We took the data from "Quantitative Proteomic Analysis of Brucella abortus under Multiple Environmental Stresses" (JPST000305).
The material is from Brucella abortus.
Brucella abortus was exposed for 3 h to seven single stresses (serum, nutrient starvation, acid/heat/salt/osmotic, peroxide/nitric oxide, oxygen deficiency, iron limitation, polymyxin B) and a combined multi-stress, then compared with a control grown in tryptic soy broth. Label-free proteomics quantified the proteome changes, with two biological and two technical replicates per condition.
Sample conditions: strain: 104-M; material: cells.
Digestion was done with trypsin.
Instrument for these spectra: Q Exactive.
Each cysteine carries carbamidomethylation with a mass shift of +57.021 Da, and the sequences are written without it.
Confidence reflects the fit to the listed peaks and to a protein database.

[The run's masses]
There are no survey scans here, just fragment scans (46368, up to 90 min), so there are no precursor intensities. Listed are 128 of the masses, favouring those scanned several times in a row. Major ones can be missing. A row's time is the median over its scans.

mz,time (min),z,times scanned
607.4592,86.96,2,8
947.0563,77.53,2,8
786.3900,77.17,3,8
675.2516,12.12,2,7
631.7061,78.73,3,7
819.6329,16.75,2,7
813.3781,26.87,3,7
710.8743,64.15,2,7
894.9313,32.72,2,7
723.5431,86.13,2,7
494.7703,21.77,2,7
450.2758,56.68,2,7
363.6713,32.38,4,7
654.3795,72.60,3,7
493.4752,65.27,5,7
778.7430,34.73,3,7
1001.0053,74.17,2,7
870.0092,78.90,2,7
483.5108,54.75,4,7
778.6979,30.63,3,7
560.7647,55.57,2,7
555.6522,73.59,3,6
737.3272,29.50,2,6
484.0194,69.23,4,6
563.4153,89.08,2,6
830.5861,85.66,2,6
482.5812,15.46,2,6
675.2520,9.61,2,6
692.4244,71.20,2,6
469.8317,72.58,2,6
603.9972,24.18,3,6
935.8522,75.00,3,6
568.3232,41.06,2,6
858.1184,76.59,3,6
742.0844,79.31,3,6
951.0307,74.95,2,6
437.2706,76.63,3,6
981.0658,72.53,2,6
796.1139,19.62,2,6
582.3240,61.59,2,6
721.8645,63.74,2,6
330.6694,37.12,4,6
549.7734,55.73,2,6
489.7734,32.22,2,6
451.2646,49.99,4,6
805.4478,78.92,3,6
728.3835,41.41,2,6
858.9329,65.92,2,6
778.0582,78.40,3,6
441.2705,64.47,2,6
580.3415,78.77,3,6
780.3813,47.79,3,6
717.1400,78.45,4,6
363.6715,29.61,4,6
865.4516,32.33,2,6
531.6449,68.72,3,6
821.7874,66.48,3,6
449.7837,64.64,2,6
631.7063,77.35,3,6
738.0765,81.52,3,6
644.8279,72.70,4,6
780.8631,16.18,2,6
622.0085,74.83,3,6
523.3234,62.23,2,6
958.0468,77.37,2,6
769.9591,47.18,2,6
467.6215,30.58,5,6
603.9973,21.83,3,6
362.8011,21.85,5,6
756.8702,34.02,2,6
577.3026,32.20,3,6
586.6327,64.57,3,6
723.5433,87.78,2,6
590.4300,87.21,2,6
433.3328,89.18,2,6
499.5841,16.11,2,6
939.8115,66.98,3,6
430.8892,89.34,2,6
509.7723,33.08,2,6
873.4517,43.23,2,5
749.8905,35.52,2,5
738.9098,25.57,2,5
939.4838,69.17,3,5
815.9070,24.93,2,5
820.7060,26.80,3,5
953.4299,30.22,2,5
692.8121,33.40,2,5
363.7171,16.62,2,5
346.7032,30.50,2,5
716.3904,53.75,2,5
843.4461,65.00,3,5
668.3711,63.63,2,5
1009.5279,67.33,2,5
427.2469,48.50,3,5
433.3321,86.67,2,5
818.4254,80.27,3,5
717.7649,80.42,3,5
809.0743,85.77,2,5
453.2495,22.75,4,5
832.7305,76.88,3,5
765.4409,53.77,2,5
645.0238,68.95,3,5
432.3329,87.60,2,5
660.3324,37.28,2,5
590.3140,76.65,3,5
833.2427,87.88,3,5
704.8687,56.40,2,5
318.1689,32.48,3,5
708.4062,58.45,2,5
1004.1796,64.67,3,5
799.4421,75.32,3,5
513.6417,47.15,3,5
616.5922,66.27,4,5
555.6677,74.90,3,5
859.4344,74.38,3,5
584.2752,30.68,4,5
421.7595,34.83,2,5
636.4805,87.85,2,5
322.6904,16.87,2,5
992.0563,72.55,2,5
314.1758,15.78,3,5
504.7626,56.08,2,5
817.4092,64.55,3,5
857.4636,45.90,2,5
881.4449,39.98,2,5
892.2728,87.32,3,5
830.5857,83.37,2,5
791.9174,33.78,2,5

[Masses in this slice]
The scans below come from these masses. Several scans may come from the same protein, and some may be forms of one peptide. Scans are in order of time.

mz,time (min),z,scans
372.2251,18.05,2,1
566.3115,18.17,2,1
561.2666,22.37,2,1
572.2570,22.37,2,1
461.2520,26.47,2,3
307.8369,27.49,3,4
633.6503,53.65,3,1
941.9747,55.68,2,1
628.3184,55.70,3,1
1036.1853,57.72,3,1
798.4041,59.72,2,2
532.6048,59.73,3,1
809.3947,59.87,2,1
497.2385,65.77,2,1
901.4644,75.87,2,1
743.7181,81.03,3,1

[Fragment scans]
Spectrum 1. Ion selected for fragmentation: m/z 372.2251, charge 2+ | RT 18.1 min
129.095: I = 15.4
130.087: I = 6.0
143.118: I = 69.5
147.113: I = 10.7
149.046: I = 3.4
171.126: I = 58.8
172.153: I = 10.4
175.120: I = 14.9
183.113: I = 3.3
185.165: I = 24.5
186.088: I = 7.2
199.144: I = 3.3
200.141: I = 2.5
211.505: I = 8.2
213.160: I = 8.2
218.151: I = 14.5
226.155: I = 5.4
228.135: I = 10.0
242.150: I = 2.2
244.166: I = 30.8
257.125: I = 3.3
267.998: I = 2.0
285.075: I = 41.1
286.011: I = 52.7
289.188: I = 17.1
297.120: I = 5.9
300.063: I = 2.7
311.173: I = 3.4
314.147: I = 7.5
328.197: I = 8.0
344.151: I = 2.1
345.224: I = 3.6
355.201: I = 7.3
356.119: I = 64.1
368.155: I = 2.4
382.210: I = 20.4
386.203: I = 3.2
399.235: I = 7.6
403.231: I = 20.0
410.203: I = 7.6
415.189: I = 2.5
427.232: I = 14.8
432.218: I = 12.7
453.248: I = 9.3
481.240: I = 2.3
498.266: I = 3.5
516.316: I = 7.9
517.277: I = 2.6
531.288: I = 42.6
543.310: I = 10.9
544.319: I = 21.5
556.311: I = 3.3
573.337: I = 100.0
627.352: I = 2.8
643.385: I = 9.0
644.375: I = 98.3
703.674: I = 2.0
Assignments:
mz,ion
147.11,y1
218.15,y2
289.19,y3
403.23,y4
516.32,y5
573.34,y6
644.38,y7
228.14,b3
130.09,y1-NH3
386.20,y4-NH3
556.31,y6-NH3
627.35,y7-NH3
143.12,a2
200.14,a3
242.15,int(AGL)
257.13,int(NAA)
Best match: VAGLNAAK
Confidence: 0.99

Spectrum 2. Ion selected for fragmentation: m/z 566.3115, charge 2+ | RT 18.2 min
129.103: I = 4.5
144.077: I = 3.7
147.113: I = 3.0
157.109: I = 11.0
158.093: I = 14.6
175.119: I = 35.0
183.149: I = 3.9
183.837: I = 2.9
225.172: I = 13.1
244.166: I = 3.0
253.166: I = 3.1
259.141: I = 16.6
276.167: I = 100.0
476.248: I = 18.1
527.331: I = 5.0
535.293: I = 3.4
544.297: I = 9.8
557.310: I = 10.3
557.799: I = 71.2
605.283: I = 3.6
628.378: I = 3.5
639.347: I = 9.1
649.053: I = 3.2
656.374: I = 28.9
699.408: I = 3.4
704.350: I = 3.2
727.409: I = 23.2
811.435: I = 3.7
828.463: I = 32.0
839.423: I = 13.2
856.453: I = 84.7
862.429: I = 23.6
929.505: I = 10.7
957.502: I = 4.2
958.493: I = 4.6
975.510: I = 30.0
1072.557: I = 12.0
Assignments:
mz,ion
175.12,y1
276.17,y2
476.25,y4
862.43,y8
975.51,y9
527.33,b5
656.37,b6
727.41,b7
856.45,b8
957.50,b9
157.11,y1-H2O
158.09,y1-NH3
259.14,y2-NH3
958.49,y9-NH3
253.17,b2-NH3
639.35,b6-NH3
839.42,b8-NH3
628.38,a6
828.46,a8
929.51,a9
557.31,parent-H2O++
557.80,parent-NH3++
Best match: RLSAVEAETR
Confidence: 0.99

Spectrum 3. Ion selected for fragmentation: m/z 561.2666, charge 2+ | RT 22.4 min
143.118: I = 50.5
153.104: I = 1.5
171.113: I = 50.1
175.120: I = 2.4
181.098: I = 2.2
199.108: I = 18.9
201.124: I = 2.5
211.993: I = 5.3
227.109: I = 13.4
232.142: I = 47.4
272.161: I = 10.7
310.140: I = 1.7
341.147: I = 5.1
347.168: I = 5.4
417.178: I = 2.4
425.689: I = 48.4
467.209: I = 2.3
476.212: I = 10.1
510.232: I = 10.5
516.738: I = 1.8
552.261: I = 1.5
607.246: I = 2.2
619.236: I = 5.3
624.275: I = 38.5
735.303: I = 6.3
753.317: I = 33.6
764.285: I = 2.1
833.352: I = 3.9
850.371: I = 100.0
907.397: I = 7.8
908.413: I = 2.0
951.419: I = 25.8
Assignments:
mz,ion
175.12,y1
232.14,y2
347.17,y3
510.23,y4
624.28,y5
753.32,y6
850.37,y7
425.69,y7++
951.42,y8
476.21,y8++
171.11,b2
272.16,b3
607.25,y5-NH3
735.30,y6-H2O
833.35,y7-NH3
417.18,y7-NH3++
467.21,y8-H2O++
516.74,y9-H2O++
153.10,b2-H2O
143.12,a2
552.26,parent-H2O++
181.10,int(TP-H2O)
199.11,int(TP)
201.12,int(VT)
341.15,int(PEN)
619.24,int(PENYD)
Best match: AVTPENYDGR
Confidence: 0.99

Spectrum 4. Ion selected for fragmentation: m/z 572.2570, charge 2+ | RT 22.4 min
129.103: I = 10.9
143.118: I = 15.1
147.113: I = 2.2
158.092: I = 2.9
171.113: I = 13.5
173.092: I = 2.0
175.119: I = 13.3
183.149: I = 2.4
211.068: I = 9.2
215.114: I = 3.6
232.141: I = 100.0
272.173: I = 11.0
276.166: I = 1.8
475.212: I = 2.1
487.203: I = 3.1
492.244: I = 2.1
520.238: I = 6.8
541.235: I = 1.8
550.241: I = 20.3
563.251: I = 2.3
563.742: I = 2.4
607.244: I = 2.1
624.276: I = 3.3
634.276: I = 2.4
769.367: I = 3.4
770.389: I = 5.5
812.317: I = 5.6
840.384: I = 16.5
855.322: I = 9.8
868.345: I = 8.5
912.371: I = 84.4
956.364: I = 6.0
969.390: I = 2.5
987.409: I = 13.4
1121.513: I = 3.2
Relative to scan 3, the neutral mass is about 21.98 Da heavier. Shared peaks include scan 3's b2, y1, y2 and y5. Moved by the same mass, divided by the ion's charge: scan 3's y8++ to 487.20.
Assignments:
mz,ion
175.12,y1
232.14,y2
624.28,y5
487.20,y8++
171.11,b2
520.24,b5
634.28,b6
912.37,b8
969.39,b9
158.09,y1-NH3
215.11,y2-NH3
607.24,y5-NH3
855.32,y7-NH3
956.36,y8-NH3
143.12,a2
492.24,a5
563.25,parent-H2O++
563.74,parent-NH3++
Best match: AVTPENYDGR with a sodium ion in place of a proton (+21.982 Da) (unlocalised)
Confidence: 0.90

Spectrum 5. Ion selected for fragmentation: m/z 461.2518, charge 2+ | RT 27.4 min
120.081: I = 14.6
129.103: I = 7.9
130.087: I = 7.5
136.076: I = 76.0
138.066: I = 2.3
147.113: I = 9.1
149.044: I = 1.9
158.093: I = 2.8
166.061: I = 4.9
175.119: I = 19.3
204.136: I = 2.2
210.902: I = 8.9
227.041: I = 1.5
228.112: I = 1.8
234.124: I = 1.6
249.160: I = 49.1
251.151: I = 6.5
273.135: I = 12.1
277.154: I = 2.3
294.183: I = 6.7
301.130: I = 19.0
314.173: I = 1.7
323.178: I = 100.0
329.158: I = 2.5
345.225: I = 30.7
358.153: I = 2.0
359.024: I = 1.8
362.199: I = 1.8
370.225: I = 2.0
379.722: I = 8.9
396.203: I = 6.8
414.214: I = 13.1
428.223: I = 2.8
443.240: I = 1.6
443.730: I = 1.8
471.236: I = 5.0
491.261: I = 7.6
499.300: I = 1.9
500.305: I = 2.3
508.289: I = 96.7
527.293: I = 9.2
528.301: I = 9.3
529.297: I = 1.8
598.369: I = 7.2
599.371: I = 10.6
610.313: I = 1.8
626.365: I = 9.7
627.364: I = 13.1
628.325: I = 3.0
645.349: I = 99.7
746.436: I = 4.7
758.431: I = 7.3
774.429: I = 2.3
Assignments:
mz,ion
175.12,y1
345.23,y3
508.29,y4
645.35,y5
323.18,y5++
758.43,y6
379.72,y6++
277.15,b2
414.21,b3
158.09,y1-NH3
491.26,y4-NH3
628.33,y5-NH3
396.20,b3-H2O
249.16,a2
251.15,int(IH)
273.14,int(HY-CO)
301.13,int(HY)
358.15,int(HYG)
471.24,int(IHYG)
136.08,imm Y
Best match: YIHYGIR
Confidence: 0.99

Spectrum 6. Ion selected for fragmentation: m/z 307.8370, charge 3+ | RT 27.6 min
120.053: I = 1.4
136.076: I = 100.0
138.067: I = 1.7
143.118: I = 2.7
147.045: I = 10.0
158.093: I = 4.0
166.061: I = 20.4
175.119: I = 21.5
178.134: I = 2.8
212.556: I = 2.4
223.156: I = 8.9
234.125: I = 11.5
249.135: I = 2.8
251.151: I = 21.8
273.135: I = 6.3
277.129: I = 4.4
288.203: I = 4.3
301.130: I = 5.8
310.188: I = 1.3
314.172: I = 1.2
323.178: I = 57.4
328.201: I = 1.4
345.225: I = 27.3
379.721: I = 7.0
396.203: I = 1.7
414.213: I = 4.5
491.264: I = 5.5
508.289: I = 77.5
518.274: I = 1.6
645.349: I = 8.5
Same neutral mass as scan 5, at another charge and at about the same time. Recurring here: that scan's b3, y1, y3, y4, y5, y5++ and y6++.
Assignments:
mz,ion
175.12,y1
288.20,y2
345.23,y3
508.29,y4
645.35,y5
323.18,y5++
379.72,y6++
414.21,b3
158.09,y1-NH3
328.20,y3-NH3
491.26,y4-NH3
396.20,b3-H2O
223.16,int(IH-CO)
251.15,int(IH)
273.14,int(HY-CO)
301.13,int(HY)
136.08,imm Y
Best match: YIHYGIR
Confidence: 0.99

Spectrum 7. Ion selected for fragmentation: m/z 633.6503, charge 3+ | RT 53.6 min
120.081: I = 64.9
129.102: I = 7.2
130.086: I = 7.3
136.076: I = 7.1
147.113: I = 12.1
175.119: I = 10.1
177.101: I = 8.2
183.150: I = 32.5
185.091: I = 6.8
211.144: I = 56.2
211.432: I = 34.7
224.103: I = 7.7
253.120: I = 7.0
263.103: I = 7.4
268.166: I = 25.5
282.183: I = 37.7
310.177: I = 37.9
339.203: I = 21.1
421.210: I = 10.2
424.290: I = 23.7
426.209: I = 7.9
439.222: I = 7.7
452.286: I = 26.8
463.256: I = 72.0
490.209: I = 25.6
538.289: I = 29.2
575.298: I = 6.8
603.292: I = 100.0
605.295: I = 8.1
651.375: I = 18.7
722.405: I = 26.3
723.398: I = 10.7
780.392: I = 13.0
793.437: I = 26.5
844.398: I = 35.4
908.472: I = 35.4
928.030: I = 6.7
Assignments:
mz,ion
147.11,y1
310.18,y2
439.22,y3
538.29,y4
651.38,y5
722.41,y6
793.44,y7
908.47,y8
490.21,b4
603.29,b5
844.40,b8
129.10,y1-H2O
130.09,y1-NH3
421.21,y3-H2O
426.21,b4-CH4SO
575.30,a5
183.15,int(LP-CO)
185.09,int(PS)
211.14,int(LP)
263.10,int(FD)
120.08,imm F
136.08,imm Y
Best match: M[Oxidation]RGELPSGFDAAIVEYK
Confidence: 0.99

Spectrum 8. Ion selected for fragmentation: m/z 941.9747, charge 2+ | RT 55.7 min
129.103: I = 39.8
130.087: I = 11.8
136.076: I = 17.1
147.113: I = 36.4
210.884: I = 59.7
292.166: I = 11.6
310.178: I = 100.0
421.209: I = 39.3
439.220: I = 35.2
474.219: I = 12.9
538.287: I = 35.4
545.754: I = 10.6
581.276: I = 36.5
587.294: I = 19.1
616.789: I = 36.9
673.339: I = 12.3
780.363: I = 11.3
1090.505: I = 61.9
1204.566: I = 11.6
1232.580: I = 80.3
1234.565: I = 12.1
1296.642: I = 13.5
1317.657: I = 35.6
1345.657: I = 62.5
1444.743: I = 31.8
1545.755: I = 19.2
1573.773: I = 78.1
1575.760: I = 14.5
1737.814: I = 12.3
Relative to scan 7, this peptide measures about 15.99 Da lighter. The peaks in common include scan 7's y1, y2, y3 and y4. Moved by the same mass: that scan's b4 to 474.22, b5 to 587.29.
Assignments:
mz,ion
147.11,y1
310.18,y2
439.22,y3
538.29,y4
1296.64,y12
474.22,b4
587.29,b5
1090.51,b10
545.75,b10++
581.28,b11++
1232.58,b12
616.79,b12++
1345.66,b13
673.34,b13++
1444.74,b14
1573.77,b15
129.10,y1-H2O
130.09,y1-NH3
292.17,y2-H2O
421.21,y3-H2O
136.08,imm Y
Best match: MRGELPSGFDAAIVEYK
Confidence: 0.99

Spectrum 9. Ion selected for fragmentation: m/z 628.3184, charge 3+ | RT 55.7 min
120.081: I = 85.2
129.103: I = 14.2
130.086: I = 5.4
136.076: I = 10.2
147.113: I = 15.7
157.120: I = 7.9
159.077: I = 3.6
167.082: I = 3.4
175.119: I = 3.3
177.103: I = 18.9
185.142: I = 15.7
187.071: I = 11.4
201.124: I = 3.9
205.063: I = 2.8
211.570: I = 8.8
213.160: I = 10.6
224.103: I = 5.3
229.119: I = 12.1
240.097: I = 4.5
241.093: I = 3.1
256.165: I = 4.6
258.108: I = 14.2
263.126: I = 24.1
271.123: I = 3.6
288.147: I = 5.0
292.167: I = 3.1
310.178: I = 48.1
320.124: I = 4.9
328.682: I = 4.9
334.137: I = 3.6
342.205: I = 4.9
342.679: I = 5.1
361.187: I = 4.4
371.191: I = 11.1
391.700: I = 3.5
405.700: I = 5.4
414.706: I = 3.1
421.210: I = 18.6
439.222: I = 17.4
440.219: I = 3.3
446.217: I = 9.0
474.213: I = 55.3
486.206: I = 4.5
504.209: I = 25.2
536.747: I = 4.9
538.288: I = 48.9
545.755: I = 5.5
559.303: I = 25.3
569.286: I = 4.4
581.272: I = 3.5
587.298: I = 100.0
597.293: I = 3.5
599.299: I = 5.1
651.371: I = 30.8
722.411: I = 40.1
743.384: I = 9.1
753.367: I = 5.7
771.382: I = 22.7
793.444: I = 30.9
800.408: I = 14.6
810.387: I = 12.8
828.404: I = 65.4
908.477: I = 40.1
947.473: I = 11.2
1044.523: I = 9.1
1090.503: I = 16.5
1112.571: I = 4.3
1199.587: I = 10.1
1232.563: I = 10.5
Same neutral mass as scan 8, at another charge and at about the same time. The peaks in common include that scan's b10, b10++, b11++, b12, y1, y2, y3 and y4.
Assignments:
mz,ion
147.11,y1
310.18,y2
439.22,y3
538.29,y4
651.37,y5
722.41,y6
793.44,y7
908.48,y8
1112.57,y10
1199.59,y11
288.15,b2
474.21,b4
587.30,b5
342.68,b6++
771.38,b7
828.40,b8
414.71,b8++
1090.50,b10
545.76,b10++
581.27,b11++
1232.56,b12
129.10,y1-H2O
130.09,y1-NH3
292.17,y2-H2O
421.21,y3-H2O
271.12,b2-NH3
569.29,b5-H2O
753.37,b7-H2O
810.39,b8-H2O
405.70,b8-H2O++
536.75,b10-H2O++
446.22,a4
559.30,a5
743.38,a7
800.41,a8
159.08,int(GE-CO)
187.07,int(GE)
201.12,int(VE-CO)
213.16,int(IV)
229.12,int(VE)
256.17,int(AAI)
258.11,int(DAA)
320.12,int(GFD)
334.14,int(FDA)
342.21,int(IVE)
371.19,int(DAAI)
504.21,int(PSGFD)
120.08,imm F
136.08,imm Y
Best match: MRGELPSGFDAAIVEYK
Confidence: 0.99

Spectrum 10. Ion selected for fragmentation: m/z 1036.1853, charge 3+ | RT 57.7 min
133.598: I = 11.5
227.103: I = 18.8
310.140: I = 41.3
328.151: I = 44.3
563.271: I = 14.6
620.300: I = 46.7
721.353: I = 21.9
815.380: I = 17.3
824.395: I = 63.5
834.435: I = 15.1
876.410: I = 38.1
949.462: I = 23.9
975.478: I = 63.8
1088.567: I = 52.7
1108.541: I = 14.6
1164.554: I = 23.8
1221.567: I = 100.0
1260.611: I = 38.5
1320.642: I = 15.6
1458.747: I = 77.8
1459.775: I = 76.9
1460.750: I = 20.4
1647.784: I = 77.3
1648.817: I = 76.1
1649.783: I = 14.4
Assignments:
mz,ion
563.27,y5
620.30,y6
721.35,y7
834.44,y8
949.46,y9
1164.55,y12
1221.57,y13
1320.64,y14
1647.78,y17
824.40,y17++
876.41,b8
975.48,b9
1088.57,b10
1260.61,b12
1458.75,b14
815.38,y17-H2O++
227.10,int(PE)
310.14,int(PET-H2O)
328.15,int(PET)
Best match: KSSEMALEVIN[Deamidated]GVVPETVGGSADLTGSNNTK picked at isotope +1
Confidence: 0.90

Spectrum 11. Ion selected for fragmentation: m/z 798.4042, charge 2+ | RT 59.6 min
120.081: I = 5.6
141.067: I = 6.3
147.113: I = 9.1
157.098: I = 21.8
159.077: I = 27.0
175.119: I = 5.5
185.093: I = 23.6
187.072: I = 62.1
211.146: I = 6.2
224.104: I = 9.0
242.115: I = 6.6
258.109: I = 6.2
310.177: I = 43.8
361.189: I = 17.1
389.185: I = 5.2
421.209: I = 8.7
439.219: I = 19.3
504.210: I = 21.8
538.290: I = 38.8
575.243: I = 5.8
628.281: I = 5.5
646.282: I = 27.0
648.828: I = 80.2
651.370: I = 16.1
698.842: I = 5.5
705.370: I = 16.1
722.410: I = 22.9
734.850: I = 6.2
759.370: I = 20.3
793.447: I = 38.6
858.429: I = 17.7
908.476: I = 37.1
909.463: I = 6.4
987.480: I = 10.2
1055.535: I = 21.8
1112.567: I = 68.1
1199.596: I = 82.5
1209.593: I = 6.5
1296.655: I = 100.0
Compared with scan 9, the neutral mass is about 287.14 Da lighter. Recurring here: scan 9's y3, y4, y5, y6, y7, y8, y10 and y11. Shifted by that mass: that scan's b4 to 187.07 (b2 here).
Assignments:
mz,ion
147.11,y1
310.18,y2
439.22,y3
538.29,y4
651.37,y5
722.41,y6
793.45,y7
908.48,y8
1055.54,y9
1112.57,y10
1199.60,y11
1296.66,y12
648.83,y12++
705.37,y13++
187.07,b2
421.21,y3-H2O
159.08,a2
157.10,int(PS-CO)
185.09,int(PS)
211.15,int(LP)
224.10,int(PSG-H2O)
242.12,int(PSG)
258.11,int(DAA)
389.19,int(PSGF)
504.21,int(PSGFD)
120.08,imm F
Best match: GELPSGFDAAIVEYK
Confidence: 0.99

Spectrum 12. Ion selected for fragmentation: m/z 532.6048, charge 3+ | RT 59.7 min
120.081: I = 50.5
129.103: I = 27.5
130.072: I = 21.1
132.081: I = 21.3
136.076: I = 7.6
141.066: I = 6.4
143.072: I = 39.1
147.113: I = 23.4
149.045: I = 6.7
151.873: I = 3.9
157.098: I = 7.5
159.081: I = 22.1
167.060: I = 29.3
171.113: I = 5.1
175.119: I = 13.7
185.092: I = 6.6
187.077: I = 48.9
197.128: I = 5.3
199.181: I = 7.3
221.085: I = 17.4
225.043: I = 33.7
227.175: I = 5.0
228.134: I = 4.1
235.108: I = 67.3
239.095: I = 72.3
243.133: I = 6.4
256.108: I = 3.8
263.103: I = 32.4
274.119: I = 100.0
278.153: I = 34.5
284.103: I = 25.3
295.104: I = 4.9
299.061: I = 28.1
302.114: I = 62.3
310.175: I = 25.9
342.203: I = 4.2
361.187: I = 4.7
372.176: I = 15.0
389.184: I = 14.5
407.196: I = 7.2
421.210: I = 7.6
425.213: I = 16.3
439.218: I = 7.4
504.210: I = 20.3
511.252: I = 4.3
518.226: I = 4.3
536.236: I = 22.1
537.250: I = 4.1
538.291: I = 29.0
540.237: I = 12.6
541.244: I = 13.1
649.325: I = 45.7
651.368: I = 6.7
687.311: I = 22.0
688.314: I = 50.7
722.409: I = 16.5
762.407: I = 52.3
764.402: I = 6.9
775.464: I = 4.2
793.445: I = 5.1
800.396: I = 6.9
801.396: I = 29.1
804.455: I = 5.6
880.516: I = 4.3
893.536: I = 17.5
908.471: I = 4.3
The same neutral mass as scan 11, in a different charge state and at about the same time. Recurring here: that scan's y1, y2, y3, y4, y5, y6, y7 and y8.
Assignments:
mz,ion
147.11,y1
310.18,y2
439.22,y3
538.29,y4
651.37,y5
722.41,y6
793.45,y7
908.47,y8
129.10,y1-H2O
421.21,y3-H2O
120.08,imm F
136.08,imm Y
Best match: GELPSGFDAAIVEYK
Confidence: 0.90
Probable co-eluting peptide: DWIIEEMK, 2+, precursor 532.26. Ions: y2 278.15, b2 302.11, y3 407.20, y4 536.24, y5 649.33, y6 762.41

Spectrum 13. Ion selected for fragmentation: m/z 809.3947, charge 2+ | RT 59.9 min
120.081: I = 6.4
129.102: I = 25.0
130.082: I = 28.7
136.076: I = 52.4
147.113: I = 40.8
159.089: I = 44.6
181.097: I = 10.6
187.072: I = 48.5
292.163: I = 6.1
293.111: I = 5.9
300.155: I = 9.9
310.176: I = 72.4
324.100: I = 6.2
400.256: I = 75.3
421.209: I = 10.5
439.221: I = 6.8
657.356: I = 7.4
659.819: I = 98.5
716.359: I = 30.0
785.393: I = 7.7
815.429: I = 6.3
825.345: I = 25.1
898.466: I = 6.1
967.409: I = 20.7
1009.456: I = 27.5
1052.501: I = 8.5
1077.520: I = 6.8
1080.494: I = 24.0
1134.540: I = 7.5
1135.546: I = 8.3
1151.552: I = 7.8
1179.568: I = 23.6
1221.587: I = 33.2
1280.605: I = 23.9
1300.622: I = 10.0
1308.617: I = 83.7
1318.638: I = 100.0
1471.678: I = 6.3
Against scan 11, the neutral mass is about 21.98 Da heavier. Recurring here: that scan's b2, y1, y2 and y3. Shifted by that mass, divided by the ion's charge: that scan's y9 to 1077.52, y10 to 1134.54, y11 to 1221.59, y12 to 1318.64, y12++ to 659.82.
Assignments:
mz,ion
147.11,y1
310.18,y2
439.22,y3
1077.52,y9
1134.54,y10
1221.59,y11
1318.64,y12
659.82,y12++
716.36,y13++
187.07,b2
300.16,b3
825.35,b8
967.41,b10
1080.49,b11
1179.57,b12
1308.62,b13
1471.68,b14
129.10,y1-H2O
421.21,y3-H2O
1300.62,y12-H2O
1052.50,a11
293.11,int(EY)
120.08,imm F
136.08,imm Y
1135.55,y10 iso1
Best match: GELPSGFDAAIVEYK with a sodium ion in place of a proton (+21.982 Da); the site is not settled
Confidence: 0.90

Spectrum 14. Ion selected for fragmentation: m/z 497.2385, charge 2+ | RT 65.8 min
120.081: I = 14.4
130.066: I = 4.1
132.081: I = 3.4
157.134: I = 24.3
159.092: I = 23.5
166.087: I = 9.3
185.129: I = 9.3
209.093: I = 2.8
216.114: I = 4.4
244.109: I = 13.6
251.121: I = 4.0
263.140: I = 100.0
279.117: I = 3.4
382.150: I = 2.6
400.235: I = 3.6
Assignments:
mz,ion
166.09,y1
263.14,y2
185.13,b2
157.13,a2
216.11,int(GW-CO)
244.11,int(GW)
120.08,imm F
159.09,imm W
Best match: ALGWSSEPF
Confidence: 0.50

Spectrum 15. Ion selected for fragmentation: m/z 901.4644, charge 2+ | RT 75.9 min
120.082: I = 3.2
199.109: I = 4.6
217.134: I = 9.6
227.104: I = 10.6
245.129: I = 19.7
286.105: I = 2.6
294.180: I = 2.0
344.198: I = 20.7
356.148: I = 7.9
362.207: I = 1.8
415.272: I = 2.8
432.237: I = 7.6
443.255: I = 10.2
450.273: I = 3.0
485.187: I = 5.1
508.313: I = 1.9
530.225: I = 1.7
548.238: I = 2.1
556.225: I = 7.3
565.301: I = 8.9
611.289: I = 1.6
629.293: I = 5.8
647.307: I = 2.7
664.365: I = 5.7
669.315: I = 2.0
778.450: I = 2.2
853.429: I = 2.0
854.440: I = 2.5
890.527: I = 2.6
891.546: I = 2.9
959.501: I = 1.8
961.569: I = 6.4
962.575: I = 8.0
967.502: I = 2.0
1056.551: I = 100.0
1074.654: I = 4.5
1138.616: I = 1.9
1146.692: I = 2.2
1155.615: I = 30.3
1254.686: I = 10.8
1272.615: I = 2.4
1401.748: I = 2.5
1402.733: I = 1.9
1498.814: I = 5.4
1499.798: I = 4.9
Assignments:
mz,ion
432.24,y3
959.50,y8
1056.55,y9
1155.62,y10
1254.69,y11
1401.75,y12
1498.81,y13
548.24,b5
647.31,b6
286.11,b3-H2O
530.23,b5-H2O
629.29,b6-H2O
199.11,int(EP-CO)
217.13,int(PF-CO)
227.10,int(EP)
245.13,int(PF)
344.20,int(PFV)
120.08,imm F
Best match: SSEPFVVPAEVLDAWR
Confidence: 0.90

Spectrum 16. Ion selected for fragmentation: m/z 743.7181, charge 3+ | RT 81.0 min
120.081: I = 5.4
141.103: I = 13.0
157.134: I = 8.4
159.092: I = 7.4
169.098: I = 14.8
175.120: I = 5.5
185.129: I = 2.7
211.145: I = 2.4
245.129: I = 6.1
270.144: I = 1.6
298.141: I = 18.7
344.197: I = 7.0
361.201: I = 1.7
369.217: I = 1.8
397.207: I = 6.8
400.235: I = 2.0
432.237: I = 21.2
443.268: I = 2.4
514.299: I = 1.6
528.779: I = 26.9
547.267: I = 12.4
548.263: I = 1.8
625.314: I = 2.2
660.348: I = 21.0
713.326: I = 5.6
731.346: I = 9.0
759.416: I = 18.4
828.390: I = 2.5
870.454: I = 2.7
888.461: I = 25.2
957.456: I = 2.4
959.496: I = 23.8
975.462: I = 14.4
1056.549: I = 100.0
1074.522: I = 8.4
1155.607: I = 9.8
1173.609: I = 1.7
Compared with scan 15, this peptide measures about 427.22 Da heavier. Recurring here: scan 15's y3, y8, y9 and y10. Shifted by that mass: that scan's b5 to 975.46 (b9 here), b6 to 1074.52 (b10 here).
Assignments:
mz,ion
175.12,y1
361.20,y2
432.24,y3
547.27,y4
660.35,y5
759.42,y6
888.46,y7
959.50,y8
1056.55,y9
528.78,y9++
1155.61,y10
185.13,b2
731.35,b7
828.39,b8
975.46,b9
1074.52,b10
1173.61,b11
870.45,y7-H2O
713.33,b7-H2O
957.46,b9-H2O
157.13,a2
141.10,int(PA-CO)
169.10,int(PA)
245.13,int(PF)
298.14,int(PAE)
344.20,int(PFV)
397.21,int(VPAE)
443.27,int(PFVV)
120.08,imm F
159.09,imm W
Best match: ALGWSSEPFVVPAEVLDAWR
Confidence: 0.99

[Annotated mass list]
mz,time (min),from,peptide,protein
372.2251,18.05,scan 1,VAGLNAAK,tkt
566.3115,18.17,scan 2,RLSAVEAETR,tkt
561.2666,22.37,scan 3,AVTPENYDGR,tkt
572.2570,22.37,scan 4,AVTPENYDGR with a sodium ion in place of a proton (+21.982 Da) (unlocalised),tkt
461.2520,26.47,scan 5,YIHYGIR,tkt
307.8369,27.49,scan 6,YIHYGIR,tkt
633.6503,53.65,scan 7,M[Oxidation]RGELPSGFDAAIVEYK,tkt
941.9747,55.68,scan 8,MRGELPSGFDAAIVEYK,tkt
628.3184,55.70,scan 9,MRGELPSGFDAAIVEYK,tkt
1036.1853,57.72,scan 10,KSSEMALEVIN[Deamidated]GVVPETVGGSADLTGSNNTK picked at isotope +1,tkt
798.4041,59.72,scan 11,GELPSGFDAAIVEYK,tkt
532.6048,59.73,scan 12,GELPSGFDAAIVEYK,tkt
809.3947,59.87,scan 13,GELPSGFDAAIVEYK with a sodium ion in place of a proton (+21.982 Da); the site is not settled,tkt
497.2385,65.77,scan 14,ALGWSSEPF (uncertain),"tkt, if the peptide is right"
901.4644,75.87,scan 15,SSEPFVVPAEVLDAWR,tkt
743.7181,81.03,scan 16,ALGWSSEPFVVPAEVLDAWR,tkt

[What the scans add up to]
- Scans 1, 2, 3, 4, 5, 6, 7, 8, 9, 10, 11, 12, 13, 15 and 16: 9 peptides of Transketolase (tkt, Q57BF3). These scans cover residues 275-302, 310-319, 326-342, 356-386 and 392-408 of its 663 residues. Scan 14 may belong here too.